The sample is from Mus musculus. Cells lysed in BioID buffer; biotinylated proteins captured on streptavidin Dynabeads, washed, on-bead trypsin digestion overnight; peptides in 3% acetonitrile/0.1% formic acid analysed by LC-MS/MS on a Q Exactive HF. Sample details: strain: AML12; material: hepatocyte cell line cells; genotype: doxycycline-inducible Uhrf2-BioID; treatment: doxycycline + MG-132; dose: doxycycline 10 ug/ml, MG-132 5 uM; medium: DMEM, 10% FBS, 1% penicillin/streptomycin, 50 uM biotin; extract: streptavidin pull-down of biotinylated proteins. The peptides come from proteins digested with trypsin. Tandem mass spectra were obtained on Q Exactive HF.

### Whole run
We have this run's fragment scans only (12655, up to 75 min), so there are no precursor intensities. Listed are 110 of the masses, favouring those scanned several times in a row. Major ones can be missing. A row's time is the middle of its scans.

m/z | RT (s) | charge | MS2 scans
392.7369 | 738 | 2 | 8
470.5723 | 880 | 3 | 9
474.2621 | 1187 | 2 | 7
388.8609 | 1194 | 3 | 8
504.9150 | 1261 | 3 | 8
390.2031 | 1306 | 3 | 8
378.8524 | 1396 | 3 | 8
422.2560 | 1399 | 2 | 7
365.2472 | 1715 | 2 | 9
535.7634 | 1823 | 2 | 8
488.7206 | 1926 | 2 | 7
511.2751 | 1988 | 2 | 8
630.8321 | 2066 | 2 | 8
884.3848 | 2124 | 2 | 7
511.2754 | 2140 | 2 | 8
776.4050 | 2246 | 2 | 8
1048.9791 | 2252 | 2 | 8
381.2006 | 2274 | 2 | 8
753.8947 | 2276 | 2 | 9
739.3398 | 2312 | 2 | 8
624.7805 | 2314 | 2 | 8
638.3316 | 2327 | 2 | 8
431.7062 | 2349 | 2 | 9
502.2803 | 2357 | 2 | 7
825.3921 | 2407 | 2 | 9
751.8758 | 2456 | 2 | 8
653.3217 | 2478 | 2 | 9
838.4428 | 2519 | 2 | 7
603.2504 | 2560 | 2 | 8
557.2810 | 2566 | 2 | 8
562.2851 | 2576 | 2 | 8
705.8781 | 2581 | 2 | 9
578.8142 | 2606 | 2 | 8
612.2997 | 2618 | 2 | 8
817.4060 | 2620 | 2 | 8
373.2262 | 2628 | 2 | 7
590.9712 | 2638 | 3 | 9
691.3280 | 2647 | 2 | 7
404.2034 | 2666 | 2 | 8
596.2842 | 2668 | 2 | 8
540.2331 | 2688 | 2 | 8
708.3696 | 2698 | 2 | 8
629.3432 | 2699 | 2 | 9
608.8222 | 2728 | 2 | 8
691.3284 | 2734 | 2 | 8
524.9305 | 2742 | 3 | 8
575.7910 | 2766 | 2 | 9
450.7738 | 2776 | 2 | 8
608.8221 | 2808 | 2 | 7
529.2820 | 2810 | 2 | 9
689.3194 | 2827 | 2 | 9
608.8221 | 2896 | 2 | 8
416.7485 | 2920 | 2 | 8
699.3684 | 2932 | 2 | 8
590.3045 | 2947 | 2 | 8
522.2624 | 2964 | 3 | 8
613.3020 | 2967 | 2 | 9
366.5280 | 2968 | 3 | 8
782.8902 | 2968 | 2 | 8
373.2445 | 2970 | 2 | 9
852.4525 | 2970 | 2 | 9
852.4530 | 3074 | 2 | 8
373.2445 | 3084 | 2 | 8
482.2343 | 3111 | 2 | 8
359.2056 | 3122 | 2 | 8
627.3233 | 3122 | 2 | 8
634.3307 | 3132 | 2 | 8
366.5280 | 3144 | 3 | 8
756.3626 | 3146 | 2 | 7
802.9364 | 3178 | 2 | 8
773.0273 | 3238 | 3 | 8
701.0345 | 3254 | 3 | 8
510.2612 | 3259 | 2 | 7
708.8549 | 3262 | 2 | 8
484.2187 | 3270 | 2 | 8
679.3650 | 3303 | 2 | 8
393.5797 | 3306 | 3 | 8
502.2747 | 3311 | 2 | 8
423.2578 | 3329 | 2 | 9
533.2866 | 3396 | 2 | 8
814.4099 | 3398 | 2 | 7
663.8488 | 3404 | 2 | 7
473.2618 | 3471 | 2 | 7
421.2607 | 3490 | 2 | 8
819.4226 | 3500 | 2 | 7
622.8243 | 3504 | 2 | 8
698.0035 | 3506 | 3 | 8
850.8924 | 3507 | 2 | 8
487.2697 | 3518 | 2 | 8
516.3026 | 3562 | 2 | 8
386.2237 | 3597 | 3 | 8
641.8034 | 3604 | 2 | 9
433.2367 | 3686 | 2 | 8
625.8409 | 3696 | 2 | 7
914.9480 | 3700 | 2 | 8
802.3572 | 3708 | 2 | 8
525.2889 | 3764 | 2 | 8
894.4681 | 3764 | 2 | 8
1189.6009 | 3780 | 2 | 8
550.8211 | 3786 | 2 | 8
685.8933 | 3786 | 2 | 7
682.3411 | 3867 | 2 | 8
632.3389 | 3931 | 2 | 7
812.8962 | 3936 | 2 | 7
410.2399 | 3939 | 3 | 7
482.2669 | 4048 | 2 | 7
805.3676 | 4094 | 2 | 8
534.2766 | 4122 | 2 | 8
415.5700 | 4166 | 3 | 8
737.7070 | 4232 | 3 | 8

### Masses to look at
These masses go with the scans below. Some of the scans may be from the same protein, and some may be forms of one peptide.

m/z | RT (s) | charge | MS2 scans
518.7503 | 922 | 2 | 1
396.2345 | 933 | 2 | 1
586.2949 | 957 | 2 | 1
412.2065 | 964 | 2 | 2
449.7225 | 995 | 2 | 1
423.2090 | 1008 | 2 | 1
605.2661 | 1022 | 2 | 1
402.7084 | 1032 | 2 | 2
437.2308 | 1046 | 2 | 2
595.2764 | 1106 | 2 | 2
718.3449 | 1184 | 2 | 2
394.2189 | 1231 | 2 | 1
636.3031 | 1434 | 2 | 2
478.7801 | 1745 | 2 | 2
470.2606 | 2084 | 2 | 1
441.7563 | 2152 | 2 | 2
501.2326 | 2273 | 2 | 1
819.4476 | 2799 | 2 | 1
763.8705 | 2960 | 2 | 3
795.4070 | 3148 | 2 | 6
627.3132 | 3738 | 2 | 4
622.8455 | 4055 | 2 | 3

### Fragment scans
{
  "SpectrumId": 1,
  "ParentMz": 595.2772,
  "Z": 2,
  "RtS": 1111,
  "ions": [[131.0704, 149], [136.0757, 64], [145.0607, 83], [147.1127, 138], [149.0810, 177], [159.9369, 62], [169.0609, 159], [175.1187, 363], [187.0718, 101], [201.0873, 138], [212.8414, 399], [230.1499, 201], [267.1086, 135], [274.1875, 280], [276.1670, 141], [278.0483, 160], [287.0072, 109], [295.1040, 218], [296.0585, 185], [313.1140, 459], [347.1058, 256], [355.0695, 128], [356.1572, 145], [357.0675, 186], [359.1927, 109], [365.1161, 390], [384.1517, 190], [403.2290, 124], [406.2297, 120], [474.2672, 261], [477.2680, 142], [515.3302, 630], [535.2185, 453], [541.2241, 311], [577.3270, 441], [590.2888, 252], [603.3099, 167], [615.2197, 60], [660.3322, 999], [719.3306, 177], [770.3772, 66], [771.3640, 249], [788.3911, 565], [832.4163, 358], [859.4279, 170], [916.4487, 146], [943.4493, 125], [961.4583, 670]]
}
Peak labels:
169.06 b2-H2O
175.12 y1
187.07 b2
274.19 y2
313.11 b4-H2O
384.15 b5-H2O
403.23 y3
474.27 y4
603.31 y5
660.33 y6
770.38 y7-H2O
771.36 y7-NH3
788.39 y7
859.43 y8
916.45 y9
Suggested sequence: EGSGAQGEAEVR
Probability correct: 0.99
From: Trinucleotide repeat-containing gene 18 protein (Tnrc18, Q80WC3)

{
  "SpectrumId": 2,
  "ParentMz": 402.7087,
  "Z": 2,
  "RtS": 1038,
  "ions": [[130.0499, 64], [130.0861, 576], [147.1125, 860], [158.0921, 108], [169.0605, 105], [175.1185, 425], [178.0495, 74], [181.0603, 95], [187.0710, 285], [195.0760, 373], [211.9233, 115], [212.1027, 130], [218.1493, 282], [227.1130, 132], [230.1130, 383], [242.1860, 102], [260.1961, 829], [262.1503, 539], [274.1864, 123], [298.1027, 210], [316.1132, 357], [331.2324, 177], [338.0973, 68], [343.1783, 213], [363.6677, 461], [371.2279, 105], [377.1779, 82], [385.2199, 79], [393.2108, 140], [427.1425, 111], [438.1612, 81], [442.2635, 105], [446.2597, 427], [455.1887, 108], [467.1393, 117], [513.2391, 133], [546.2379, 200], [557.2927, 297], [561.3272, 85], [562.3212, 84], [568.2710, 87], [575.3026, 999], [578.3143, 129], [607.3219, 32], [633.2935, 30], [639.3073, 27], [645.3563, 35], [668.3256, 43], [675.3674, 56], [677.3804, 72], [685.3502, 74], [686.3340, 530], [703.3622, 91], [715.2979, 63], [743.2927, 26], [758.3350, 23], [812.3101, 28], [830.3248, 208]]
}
Peak labels:
130.09 y1-NH3
147.11 y1
169.06 internal-EG-H2O
187.07 internal-EG
212.10 b2-H2O
230.11 b2
242.19 y2-H2O
260.20 y2
298.10 internal-EGE-H2O
316.11 internal-EGE
343.18 y6-H2O^2
371.23 y3-H2O
446.26 y4
557.29 y5-H2O
575.30 y5
685.35 y6-H2O
686.33 y6-NH3
703.36 y6
Suggested sequence: TQEGELK
Probability correct: 0.98
From: Zinc finger MYM-type protein 4 (Zmym4, A2A791)

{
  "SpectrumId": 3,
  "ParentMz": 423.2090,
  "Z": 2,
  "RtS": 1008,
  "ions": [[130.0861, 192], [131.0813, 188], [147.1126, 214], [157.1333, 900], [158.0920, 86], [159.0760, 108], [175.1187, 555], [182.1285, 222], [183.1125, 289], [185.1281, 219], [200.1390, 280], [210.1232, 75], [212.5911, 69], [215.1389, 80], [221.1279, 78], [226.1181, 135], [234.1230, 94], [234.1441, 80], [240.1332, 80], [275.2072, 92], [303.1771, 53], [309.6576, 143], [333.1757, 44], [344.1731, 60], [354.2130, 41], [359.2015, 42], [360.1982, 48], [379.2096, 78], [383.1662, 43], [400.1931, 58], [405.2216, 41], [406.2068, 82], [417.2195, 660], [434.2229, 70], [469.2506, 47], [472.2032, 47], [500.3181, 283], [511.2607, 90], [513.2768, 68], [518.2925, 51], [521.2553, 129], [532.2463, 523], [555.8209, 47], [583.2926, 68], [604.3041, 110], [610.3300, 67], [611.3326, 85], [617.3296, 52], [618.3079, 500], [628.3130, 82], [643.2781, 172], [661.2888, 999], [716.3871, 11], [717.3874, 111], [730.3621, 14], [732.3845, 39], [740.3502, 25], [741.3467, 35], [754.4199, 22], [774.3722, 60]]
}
Peak labels:
157.13 a2
158.09 y1-NH3
175.12 y1
185.13 b2
303.18 y2
360.20 y3
400.19 y4-NH3
417.22 y4
532.25 y5
643.28 y6-H2O
661.29 y6
774.37 y7
Suggested sequence: ALEDGGQR
Probability correct: 0.99
From: Zinc finger protein 638 (Znf638, Q61464)

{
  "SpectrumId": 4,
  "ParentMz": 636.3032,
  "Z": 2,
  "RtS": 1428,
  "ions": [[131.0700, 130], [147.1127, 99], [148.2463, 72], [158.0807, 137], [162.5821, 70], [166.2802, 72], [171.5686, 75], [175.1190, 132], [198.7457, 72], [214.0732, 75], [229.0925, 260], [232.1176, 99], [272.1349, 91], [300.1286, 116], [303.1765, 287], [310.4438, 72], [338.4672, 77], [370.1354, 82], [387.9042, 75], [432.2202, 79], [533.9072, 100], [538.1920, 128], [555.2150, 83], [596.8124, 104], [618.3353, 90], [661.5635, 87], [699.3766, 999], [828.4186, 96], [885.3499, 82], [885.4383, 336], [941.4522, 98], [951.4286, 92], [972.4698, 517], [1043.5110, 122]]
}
Peak labels:
175.12 y1
229.09 b3
272.13 a4
300.13 b4
303.18 y2
370.14 b5-NH3
432.22 y3
555.22 b7-H2O
699.38 y6
828.42 y7
885.44 y8
972.47 y9
1043.51 y10
Suggested sequence: GGNASGEPGLEQR
Probability correct: 0.99
From: Lysine-specific demethylase 3B (Kdm3b, Q6ZPY7)

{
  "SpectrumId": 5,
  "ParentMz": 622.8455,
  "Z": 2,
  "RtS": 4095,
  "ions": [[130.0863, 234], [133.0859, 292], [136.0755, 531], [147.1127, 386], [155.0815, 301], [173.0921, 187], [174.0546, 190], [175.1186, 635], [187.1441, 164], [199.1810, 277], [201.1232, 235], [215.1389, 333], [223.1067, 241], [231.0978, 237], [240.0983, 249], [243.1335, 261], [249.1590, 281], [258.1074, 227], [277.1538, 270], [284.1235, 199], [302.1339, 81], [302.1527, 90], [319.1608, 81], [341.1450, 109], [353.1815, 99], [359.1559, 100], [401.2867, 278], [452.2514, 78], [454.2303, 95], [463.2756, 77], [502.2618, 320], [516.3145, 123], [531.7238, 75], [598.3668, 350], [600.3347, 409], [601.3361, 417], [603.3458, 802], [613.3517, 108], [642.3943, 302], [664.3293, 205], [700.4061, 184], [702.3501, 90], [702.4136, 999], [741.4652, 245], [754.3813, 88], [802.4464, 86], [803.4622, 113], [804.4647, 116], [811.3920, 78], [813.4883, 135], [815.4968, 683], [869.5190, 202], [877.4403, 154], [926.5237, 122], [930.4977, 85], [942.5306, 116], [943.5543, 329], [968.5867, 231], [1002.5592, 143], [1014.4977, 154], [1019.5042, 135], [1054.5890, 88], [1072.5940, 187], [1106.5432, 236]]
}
Peak labels:
155.08 b2-H2O
173.09 b2
175.12 y1
284.12 b3-H2O
302.13 b3
341.15 internal-TEQ-H2O
359.16 internal-TEQ
401.29 y3
463.28 y8-H2O^2
516.31 y4
603.35 y5
702.41 y6
815.50 y7
926.52 y8-NH3
943.55 y8
1054.59 y9-H2O
1072.59 y9
Suggested sequence: ATEQLVSDILR
Probability correct: 0.99
From: YEATS domain-containing protein 2 (Yeats2, Q3TUF7)

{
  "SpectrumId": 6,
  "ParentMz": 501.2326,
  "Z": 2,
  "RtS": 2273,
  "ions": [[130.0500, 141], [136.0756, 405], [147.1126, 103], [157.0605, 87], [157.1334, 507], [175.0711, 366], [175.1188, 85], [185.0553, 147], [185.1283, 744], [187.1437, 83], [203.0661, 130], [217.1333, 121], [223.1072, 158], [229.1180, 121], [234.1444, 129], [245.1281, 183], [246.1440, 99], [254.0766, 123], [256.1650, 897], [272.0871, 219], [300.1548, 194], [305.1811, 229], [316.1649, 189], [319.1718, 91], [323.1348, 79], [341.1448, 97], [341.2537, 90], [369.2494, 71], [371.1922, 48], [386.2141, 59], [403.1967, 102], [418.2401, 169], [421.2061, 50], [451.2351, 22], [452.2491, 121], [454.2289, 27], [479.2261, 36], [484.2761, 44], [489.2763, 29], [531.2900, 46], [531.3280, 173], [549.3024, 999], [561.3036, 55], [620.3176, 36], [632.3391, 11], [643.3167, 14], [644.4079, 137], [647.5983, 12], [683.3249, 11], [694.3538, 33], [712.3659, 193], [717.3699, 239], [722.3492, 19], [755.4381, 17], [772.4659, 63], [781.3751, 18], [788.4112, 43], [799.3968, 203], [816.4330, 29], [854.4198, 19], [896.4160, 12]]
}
Peak labels:
136.08 imm Y
147.11 y1
175.07 a2
185.06 b2-H2O
203.07 b2
234.14 y2
272.09 b3-H2O
305.18 y3
316.16 internal-PFA
403.20 internal-PFAS
452.25 y4
479.23 internal-YPFA
531.29 y5-H2O
549.30 y5
694.35 y6-H2O
712.37 y6
799.40 y7
Suggested sequence: DSSYPFASK
Probability correct: 0.99
From: Zinc finger MYM-type protein 4 (Zmym4, A2A791)
Looks chimeric with: ETQLLVSGR (2+), giving y1 175.12, y3 319.17, y4 418.24, y5 531.33, y6 644.41, y7 772.47

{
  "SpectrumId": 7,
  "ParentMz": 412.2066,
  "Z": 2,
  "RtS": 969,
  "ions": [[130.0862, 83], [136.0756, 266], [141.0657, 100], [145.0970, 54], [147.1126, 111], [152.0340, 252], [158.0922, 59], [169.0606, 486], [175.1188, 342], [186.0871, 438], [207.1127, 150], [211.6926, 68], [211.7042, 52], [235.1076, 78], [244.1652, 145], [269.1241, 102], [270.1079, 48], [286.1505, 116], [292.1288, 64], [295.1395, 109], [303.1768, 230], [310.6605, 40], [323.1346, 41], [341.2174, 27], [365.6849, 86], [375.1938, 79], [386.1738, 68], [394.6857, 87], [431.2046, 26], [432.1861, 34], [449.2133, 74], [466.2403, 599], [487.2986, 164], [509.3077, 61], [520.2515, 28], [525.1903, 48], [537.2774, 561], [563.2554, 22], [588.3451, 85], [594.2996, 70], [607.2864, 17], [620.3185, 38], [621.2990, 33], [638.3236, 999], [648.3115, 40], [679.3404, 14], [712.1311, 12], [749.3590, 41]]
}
Peak labels:
136.08 imm Y
158.09 a2
169.06 b2-NH3
175.12 y1
186.09 b2
207.11 internal-AY-CO
235.11 internal-AY
269.12 b3-H2O
270.11 b3-NH3
286.15 y2-NH3
292.13 internal-YQ
303.18 y2
310.66 y5-H2O^2
449.21 y3-NH3
466.24 y3
520.25 y4-NH3
537.28 y4
620.32 y5-H2O
621.30 y5-NH3
638.32 y5
749.36 y6-NH3
Suggested sequence: GQTAYQR
Probability correct: 0.99
From: Zinc finger MYM-type protein 4 (Zmym4, A2A791) (or a close relative)

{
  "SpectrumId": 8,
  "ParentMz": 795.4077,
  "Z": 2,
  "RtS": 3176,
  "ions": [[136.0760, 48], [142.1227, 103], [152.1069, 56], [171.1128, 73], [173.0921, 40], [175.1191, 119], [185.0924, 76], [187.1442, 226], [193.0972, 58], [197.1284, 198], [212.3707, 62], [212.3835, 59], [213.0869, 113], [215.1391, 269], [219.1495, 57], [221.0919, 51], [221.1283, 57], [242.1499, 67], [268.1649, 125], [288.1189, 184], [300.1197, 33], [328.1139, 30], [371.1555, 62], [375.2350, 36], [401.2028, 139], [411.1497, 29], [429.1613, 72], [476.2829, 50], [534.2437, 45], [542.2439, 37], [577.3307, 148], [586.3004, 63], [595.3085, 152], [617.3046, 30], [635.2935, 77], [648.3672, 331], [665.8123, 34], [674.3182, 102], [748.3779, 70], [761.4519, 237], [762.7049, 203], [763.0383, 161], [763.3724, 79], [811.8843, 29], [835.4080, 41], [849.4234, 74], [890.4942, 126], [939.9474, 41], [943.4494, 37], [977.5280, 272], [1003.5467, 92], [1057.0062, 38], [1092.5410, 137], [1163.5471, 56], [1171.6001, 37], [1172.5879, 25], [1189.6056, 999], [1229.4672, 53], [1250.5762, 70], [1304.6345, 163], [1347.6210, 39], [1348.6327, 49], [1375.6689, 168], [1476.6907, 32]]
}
Peak labels:
173.09 internal-TA
175.12 y1
185.09 internal-DP-CO
187.14 a2
197.13 b2-H2O
213.09 internal-DP
215.14 b2
268.16 b3-H2O
288.12 internal-TAD
300.12 internal-PDS
328.11 internal-DPD
375.24 y3
401.20 b4
429.16 internal-PDSE
476.28 y4
542.24 internal-PDSEI
577.33 y5
586.30 y11-H2O^2
595.31 y11^2
648.37 y6
761.45 y7
890.49 y8
977.53 y9
1171.60 y11-H2O
1172.59 y11-NH3
1189.61 y11
1304.63 y12
1375.67 y13
Suggested sequence: LTADPDSEIATTSLR
Probability correct: 0.99
From: E3 SUMO-protein ligase PIAS1 (Pias1, O88907) (or a close relative)

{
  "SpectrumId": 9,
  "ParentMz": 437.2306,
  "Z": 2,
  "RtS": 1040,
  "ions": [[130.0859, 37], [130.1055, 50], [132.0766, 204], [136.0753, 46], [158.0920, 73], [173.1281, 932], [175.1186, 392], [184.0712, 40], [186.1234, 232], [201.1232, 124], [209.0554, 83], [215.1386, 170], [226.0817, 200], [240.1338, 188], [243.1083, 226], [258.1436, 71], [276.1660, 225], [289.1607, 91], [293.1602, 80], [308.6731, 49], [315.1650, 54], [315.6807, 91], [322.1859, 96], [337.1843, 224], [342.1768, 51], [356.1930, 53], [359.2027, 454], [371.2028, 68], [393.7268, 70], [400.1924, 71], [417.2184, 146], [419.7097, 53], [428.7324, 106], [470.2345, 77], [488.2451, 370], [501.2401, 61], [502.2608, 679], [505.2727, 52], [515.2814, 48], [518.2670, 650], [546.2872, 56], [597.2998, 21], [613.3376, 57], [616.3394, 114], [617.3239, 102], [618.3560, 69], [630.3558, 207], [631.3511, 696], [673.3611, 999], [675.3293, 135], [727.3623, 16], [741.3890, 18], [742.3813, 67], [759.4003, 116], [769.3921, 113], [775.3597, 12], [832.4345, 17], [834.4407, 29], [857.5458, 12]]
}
Peak labels:
158.09 y1-NH3
175.12 y1
226.08 b2-NH3
243.11 b2
289.16 y2
356.19 b3
371.20 y6-H2O^2
400.19 y3-NH3
417.22 y3
501.24 y4-NH3
518.27 y4
613.34 y5-H2O
631.35 y5
742.38 y6-NH3
Suggested sequence: NQLTQNR
Probability correct: 0.99
From: Metastasis-associated protein MTA2 (Mta2, Q9R190)
Looks chimeric with: SLGKEPSR (2+), giving b2 201.12, b3 258.14, y3 359.20, y4 488.25, b5 515.28, y5 616.34, y6 673.36

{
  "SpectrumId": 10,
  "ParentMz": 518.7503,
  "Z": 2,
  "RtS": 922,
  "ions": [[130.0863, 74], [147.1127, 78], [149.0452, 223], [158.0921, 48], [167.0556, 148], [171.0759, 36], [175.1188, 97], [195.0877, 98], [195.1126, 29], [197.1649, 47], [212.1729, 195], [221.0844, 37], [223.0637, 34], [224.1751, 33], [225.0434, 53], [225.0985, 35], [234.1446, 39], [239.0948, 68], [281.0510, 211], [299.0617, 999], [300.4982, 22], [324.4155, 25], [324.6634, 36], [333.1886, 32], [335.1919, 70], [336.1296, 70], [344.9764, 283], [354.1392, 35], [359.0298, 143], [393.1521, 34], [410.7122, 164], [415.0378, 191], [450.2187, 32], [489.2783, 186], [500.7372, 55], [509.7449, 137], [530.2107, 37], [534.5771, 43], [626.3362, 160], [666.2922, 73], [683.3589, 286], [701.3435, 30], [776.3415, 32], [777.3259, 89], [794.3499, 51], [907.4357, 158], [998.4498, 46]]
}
Peak labels:
158.09 y1-NH3
175.12 y1
333.19 y3
336.13 b3-H2O
354.14 b3
393.15 b4-H2O
410.71 y8^2
489.28 y5
509.74 prec-H2O^2
530.21 b5-H2O
626.34 y6
683.36 y7
Suggested sequence: ESHGHGVASR
Probability correct: 0.99
From: E3 SUMO-protein ligase PIAS1 (Pias1, O88907)
Looks chimeric with: KLQSEDSTK (2+), giving y1 147.11, y3 335.19, y4 450.22, y6 666.29, b6 701.34, y7 794.35, y8 907.44

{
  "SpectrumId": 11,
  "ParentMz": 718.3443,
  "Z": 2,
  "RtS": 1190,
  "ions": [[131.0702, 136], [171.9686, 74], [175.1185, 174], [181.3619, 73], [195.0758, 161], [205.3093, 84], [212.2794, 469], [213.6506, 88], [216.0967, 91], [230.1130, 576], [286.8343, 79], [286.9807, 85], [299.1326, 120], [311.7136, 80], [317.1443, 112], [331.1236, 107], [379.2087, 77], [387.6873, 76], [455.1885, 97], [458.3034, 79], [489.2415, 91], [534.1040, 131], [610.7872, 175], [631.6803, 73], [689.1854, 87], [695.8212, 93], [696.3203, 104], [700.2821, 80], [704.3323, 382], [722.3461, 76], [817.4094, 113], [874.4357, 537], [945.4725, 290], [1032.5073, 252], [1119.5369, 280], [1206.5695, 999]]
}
Peak labels:
175.12 y1
216.10 internal-QS
230.11 b2
299.13 b3-H2O
317.14 b3
489.24 y4
704.33 y6
817.41 y7
874.44 y8
945.47 y9
1032.51 y10
1119.54 y11
1206.57 y12
Suggested sequence: TQSSSAGLSQENAR
Probability correct: 0.99
From: Bromodomain and WD repeat-containing protein 1 (Brwd1, Q921C3)

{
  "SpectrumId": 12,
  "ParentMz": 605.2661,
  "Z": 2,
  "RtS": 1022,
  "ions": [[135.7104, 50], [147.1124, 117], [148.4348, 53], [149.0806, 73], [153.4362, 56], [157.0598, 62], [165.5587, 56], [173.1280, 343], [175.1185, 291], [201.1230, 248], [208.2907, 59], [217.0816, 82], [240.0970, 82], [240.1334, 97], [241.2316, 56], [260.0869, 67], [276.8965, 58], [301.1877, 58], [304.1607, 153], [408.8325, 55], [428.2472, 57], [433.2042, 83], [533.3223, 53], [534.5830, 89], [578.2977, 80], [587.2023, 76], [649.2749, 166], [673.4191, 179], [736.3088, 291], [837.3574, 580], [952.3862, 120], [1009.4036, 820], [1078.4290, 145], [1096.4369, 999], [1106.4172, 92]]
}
Peak labels:
173.13 a2
175.12 y1
201.12 b2
217.08 internal-DT
240.13 b3-H2O
260.09 internal-SGD
304.16 y2
433.20 y3
649.27 y5
736.31 y6
837.36 y7
952.39 y8
1009.40 y9
1078.43 y10-H2O
1096.44 y10
Suggested sequence: ISGDTSSEEER
Probability correct: 0.99
From: Bromodomain and WD repeat-containing protein 1 (Brwd1, Q921C3)

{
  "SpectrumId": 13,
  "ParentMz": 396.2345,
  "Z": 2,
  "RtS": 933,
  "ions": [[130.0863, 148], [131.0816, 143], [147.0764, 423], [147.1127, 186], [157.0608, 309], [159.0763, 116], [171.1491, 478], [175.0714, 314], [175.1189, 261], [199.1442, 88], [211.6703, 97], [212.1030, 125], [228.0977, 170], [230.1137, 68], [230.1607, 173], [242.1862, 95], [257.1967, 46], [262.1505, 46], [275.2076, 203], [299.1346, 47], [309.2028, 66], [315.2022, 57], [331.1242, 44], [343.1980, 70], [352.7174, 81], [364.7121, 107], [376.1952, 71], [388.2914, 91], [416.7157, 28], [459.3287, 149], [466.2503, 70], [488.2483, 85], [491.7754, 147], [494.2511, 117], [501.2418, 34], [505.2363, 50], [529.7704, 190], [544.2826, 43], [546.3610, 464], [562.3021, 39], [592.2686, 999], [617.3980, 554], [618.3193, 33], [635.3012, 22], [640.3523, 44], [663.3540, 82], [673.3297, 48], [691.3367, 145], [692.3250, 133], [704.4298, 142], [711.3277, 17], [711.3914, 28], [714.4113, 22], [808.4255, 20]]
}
Peak labels:
130.09 y1-NH3
131.08 internal-SA-CO
147.08 a2
147.11 y1
157.06 b2-H2O
159.08 internal-SA
175.07 b2
212.10 internal-ASA-H2O
228.10 b3-H2O
230.11 internal-ASA
242.19 internal-LK
257.20 y2-H2O
275.21 y2
309.20 y6^2
343.20 internal-ASAL
352.72 y7^2
388.29 y3
459.33 y4
546.36 y5
617.40 y6
704.43 y7
Suggested sequence: SSASALKK
Probability correct: 0.99
From: Zinc finger protein 638 (Znf638, Q61464)
Looks chimeric with: VVSENSR (2+), giving y1 175.12, b2 199.14, y2 262.15, y3 376.20, y4 505.24, y5 592.27, y6 691.34

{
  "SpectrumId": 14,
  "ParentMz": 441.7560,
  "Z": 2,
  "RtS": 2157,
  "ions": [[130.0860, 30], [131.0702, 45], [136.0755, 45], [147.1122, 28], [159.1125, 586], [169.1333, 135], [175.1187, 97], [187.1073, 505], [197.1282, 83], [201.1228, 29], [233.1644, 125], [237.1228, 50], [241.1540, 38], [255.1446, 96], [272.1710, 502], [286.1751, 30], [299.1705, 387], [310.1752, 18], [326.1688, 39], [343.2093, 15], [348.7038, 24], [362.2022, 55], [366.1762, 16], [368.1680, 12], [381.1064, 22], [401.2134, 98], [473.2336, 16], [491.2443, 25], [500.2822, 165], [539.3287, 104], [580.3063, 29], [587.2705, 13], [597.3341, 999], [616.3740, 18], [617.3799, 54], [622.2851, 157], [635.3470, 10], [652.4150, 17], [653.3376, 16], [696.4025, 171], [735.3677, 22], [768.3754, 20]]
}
Peak labels:
159.11 a2
169.13 internal-VP-CO
175.12 y1
187.11 b2
197.13 internal-VP
255.14 y2-NH3
272.17 y2
286.18 b3
299.17 y5^2
326.17 internal-PVE
348.70 y6^2
401.21 y3
500.28 y4
580.31 y5-NH3
597.33 y5
696.40 y6
Suggested sequence: SVVPVEPR
Probability correct: 0.99
From: Zinc finger MYM-type protein 4 (Zmym4, A2A791)

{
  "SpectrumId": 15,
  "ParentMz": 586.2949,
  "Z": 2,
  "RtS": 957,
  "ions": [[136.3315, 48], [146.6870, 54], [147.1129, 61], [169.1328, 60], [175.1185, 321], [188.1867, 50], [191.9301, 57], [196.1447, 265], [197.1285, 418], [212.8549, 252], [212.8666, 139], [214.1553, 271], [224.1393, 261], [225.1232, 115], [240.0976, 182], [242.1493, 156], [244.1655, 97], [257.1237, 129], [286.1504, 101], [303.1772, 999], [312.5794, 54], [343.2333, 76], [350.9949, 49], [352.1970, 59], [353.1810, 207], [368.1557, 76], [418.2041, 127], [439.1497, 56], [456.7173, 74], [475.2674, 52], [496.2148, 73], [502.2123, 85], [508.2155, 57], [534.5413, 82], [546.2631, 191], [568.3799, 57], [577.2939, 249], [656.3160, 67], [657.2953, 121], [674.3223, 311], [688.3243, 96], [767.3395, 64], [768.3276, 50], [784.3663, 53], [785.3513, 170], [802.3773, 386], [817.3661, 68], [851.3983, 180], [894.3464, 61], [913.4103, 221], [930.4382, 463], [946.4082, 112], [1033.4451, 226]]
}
Peak labels:
175.12 y1
214.16 a2
224.14 b2-H2O
225.12 b2-NH3
242.15 b2
257.12 internal-QQ
286.15 y2-NH3
303.18 y2
352.20 b3-H2O
353.18 b3-NH3
418.20 y3
456.72 y7-H2O^2
546.26 y4
577.29 prec-H2O^2
656.32 y5-H2O
657.30 y5-NH3
674.32 y5
784.37 y6-H2O
785.35 y6-NH3
802.38 y6
851.40 b7-H2O
913.41 y7-NH3
930.44 y7
Suggested sequence: QLQQQQDQR
Probability correct: 0.99
From: Bromodomain and WD repeat-containing protein 1 (Brwd1, Q921C3)

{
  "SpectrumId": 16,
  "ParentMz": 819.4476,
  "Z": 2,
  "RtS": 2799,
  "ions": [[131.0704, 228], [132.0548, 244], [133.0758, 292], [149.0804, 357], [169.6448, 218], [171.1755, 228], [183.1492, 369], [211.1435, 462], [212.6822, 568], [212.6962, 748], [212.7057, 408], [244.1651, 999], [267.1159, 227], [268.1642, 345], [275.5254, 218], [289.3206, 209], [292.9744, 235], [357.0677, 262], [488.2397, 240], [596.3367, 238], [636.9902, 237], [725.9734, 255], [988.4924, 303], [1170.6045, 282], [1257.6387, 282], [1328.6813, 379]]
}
Peak labels:
183.15 a2
211.14 b2
244.17 y2
268.16 internal-PVA
596.34 b6
1170.60 y12
1257.64 y13
1328.68 y14
Suggested sequence: LPVASQASQGTGSPIPK
Probability correct: 0.90
From: YEATS domain-containing protein 2 (Yeats2, Q3TUF7)

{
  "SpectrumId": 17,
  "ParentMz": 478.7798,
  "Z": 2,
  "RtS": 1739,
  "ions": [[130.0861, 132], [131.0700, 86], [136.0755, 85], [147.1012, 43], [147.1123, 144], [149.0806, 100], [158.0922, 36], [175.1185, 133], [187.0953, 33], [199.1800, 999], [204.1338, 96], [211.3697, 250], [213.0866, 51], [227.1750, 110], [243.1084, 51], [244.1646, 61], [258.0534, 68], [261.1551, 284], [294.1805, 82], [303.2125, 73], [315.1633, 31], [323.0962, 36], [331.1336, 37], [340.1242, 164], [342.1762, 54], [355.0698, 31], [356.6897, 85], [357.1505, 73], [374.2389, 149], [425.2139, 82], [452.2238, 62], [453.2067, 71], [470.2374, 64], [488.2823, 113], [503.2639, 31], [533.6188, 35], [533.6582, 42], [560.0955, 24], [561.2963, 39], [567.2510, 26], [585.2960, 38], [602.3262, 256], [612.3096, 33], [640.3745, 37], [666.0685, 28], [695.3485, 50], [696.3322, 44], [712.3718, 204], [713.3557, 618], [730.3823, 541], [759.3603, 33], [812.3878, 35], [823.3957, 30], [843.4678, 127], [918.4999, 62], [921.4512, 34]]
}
Peak labels:
130.09 y1-NH3
147.11 y1
199.18 a2
204.13 y2
227.18 b2
243.11 internal-QN
261.16 y3
342.18 internal-NNL
357.15 internal-QNN
374.24 y4
470.24 internal-IQNN
488.28 y5
585.30 y6-NH3
602.33 y6
713.36 y7-NH3
730.38 y7
843.47 y8
Suggested sequence: LIQNNLGGK
Probability correct: 0.99
From: Zinc finger MYM-type protein 4 (Zmym4, A2A791)

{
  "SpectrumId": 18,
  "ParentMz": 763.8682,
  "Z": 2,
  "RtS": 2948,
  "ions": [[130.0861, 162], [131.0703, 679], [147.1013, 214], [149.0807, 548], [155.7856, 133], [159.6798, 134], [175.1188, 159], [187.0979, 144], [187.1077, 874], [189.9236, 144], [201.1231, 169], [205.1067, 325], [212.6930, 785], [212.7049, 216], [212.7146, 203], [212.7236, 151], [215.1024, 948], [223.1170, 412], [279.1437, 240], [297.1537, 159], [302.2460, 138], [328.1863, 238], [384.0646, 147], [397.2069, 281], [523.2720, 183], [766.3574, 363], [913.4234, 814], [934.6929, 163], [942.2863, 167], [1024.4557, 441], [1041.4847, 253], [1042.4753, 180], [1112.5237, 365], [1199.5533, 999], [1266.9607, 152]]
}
Peak labels:
130.09 y1-NH3
187.11 a2
201.12 internal-IS
215.10 b2
328.19 b3
397.21 b4-H2O
523.27 y5
766.36 y7
913.42 y8
1024.46 y9-NH3
1041.48 y9
1112.52 y10
1199.55 y11
Suggested sequence: DVISAQFENSTTSK
Probability correct: 0.99
From: Zinc finger MYM-type protein 4 (Zmym4, A2A791)

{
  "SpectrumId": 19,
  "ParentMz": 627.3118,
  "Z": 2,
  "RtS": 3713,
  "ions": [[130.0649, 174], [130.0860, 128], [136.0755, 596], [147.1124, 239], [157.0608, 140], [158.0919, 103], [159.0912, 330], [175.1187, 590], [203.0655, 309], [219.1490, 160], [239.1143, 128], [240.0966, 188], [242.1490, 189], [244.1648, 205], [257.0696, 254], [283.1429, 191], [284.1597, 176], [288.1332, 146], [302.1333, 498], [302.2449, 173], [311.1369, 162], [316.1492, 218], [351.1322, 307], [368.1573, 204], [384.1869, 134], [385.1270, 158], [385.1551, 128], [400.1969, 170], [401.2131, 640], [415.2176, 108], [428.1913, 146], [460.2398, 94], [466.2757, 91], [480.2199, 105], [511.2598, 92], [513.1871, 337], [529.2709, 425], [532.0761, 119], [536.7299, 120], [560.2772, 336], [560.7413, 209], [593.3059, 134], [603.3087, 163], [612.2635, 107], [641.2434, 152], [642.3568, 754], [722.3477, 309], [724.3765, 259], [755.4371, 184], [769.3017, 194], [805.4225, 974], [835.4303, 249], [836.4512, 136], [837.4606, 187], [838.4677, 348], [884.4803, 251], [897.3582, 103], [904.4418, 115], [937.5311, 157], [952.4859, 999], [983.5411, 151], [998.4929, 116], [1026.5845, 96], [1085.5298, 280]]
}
Peak labels:
136.08 imm Y
158.09 y1-NH3
175.12 y1
203.07 b2
302.13 b3
384.19 y3-NH3
401.21 y3
511.26 y4-H2O
529.27 y4
612.26 b5
642.36 y5
805.42 y6
952.49 y7
Suggested sequence: SDVFYLQPER
Probability correct: 0.99
From: Zinc finger MYM-type protein 4 (Zmym4, A2A791)

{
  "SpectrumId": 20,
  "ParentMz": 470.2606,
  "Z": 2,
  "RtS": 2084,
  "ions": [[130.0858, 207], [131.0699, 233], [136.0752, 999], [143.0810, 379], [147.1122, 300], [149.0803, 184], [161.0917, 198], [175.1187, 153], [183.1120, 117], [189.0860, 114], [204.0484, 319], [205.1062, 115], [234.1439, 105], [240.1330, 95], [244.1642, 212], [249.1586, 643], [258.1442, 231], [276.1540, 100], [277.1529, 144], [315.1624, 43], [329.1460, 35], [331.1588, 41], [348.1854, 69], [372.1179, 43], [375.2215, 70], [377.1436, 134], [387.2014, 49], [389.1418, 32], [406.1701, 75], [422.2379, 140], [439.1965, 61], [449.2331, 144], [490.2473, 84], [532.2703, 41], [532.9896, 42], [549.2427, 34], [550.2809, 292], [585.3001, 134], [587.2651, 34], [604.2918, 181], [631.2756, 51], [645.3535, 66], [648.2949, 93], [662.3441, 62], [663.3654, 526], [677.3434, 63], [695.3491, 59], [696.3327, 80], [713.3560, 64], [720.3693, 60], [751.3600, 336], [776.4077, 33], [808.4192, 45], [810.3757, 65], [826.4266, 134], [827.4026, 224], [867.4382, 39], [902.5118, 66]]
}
Peak labels:
130.09 y1-NH3
136.08 imm Y
147.11 y1
234.14 y2
249.16 a2
277.15 b2
331.16 y3-NH3
348.19 y3
449.23 y4
532.27 y5-H2O
550.28 y5
645.35 y6-H2O
663.37 y6
808.42 y7-H2O
826.43 y7
Suggested sequence: LYLTTNSK
Probability correct: 0.99
From: YEATS domain-containing protein 2 (Yeats2, Q3TUF7)
Looks chimeric with: LNQYFQK (2+), giving y3 422.24, y4 585.30, y5 713.36, y6 827.40

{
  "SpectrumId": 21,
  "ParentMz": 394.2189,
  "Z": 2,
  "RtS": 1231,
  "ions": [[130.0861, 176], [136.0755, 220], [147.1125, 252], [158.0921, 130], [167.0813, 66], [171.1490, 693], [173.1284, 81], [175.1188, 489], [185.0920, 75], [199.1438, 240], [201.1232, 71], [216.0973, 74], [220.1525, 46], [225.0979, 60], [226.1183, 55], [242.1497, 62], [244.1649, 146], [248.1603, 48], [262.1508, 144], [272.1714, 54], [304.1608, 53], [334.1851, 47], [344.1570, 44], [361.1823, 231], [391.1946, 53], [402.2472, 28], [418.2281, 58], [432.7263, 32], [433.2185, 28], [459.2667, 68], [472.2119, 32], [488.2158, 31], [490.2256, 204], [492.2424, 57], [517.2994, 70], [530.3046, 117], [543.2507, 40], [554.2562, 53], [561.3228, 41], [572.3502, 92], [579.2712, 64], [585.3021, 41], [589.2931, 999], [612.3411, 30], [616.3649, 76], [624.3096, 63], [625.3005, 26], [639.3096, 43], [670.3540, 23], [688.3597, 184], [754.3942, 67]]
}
Peak labels:
158.09 y1-NH3
171.15 a2
175.12 y1
199.14 b2
304.16 y2
344.16 y3-NH3
361.18 y3
472.21 y4-H2O
490.23 y4
589.29 y5
670.35 y6-H2O
688.36 y6
Suggested sequence: VVVEGER
Probability correct: 0.99
From: Trinucleotide repeat-containing gene 18 protein (Tnrc18, Q80WC3)

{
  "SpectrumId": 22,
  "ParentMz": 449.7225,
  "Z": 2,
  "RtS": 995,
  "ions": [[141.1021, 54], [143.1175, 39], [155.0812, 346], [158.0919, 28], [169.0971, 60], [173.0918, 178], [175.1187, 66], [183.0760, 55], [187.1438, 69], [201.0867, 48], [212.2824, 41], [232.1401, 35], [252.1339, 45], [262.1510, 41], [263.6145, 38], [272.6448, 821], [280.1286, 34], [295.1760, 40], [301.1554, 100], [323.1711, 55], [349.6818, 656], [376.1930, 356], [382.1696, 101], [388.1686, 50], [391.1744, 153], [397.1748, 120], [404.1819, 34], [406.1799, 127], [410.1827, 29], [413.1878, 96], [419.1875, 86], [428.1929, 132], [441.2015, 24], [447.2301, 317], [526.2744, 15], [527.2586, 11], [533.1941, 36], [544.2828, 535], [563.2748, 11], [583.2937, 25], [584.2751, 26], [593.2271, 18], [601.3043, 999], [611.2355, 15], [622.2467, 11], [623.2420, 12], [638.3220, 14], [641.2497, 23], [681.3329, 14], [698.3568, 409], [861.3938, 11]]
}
Peak labels:
141.10 internal-AP-CO
155.08 internal-PG
158.09 y1-NH3
169.10 internal-AP
173.09 a2
175.12 y1
183.08 b2-H2O
201.09 b2
232.14 y2
252.13 internal-PGP
272.64 y6^2
280.13 b3-H2O
301.16 y7^2
323.17 internal-APGP
349.68 y8^2
376.19 y4
447.23 y5
526.27 y6-H2O
527.26 y6-NH3
544.28 y6
583.29 y7-H2O
584.28 y7-NH3
601.30 y7
681.33 y8-NH3
698.36 y8
Suggested sequence: EAPGPAGSGR
Probability correct: 0.99
From: Telomerase RNA component interacting RNase (Trir, Q9D735)

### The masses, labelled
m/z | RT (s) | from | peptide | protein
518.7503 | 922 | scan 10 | ESHGHGVASR | Pias1
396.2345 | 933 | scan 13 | SSASALKK | Znf638
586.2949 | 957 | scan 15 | QLQQQQDQR | Brwd1
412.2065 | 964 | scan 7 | GQTAYQR | Zmym4 (or a close relative)
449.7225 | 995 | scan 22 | EAPGPAGSGR | Trir
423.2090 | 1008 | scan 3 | ALEDGGQR | Znf638
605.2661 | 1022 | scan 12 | ISGDTSSEEER | Brwd1
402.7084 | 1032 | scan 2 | TQEGELK | Zmym4
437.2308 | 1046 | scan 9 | NQLTQNR | Mta2
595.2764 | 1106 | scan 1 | EGSGAQGEAEVR | Tnrc18
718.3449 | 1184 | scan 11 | TQSSSAGLSQENAR | Brwd1
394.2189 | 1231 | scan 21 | VVVEGER | Tnrc18
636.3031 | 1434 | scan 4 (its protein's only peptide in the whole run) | GGNASGEPGLEQR | Kdm3b (rests on one peptide)
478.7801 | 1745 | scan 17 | LIQNNLGGK | Zmym4
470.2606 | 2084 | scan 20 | LYLTTNSK | Yeats2
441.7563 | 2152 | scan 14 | SVVPVEPR | Zmym4
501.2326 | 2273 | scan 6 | DSSYPFASK | Zmym4
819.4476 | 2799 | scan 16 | LPVASQASQGTGSPIPK | Yeats2
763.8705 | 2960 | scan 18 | DVISAQFENSTTSK | Zmym4
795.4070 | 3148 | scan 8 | LTADPDSEIATTSLR | Pias1 (or a close relative)
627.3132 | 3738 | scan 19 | SDVFYLQPER | Zmym4
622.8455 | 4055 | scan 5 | ATEQLVSDILR | Yeats2

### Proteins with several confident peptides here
- Scans 1 and 21: 2 peptides of Trinucleotide repeat-containing gene 18 protein (Tnrc18, Q80WC3). These scans cover residues 596-607 and 2121-2127 of its 2878 residues.
- Scans 2, 6, 7, 14, 17, 18 and 19: 7 peptides of Zinc finger MYM-type protein 4 (Zmym4, A2A791). These scans cover residues 224-232, 290-296, 351-357, 401-414, 785-793, 1182-1189 and 1489-1498 of its 1549 residues. 1 of the peptides could also come from a close relative.
- Scans 3 and 13: 2 peptides of Zinc finger protein 638 (Znf638, Q61464). These scans cover residues 578-585 and 769-776 of its 1960 residues.
- Scans 5, 16 and 20: 3 peptides of YEATS domain-containing protein 2 (Yeats2, Q3TUF7). These scans cover residues 522-538, 757-764 and 1348-1358 of its 1407 residues.
- Scans 8 and 10: 2 peptides of E3 SUMO-protein ligase PIAS1 (Pias1, O88907). These scans cover residues 316-330 and 623-632 of its 651 residues. 1 of the peptides could also come from a close relative.
- Scans 11, 12 and 15: 3 peptides of Bromodomain and WD repeat-containing protein 1 (Brwd1, Q921C3). These scans cover residues 413-423, 661-669 and 2032-2045 of its 2304 residues.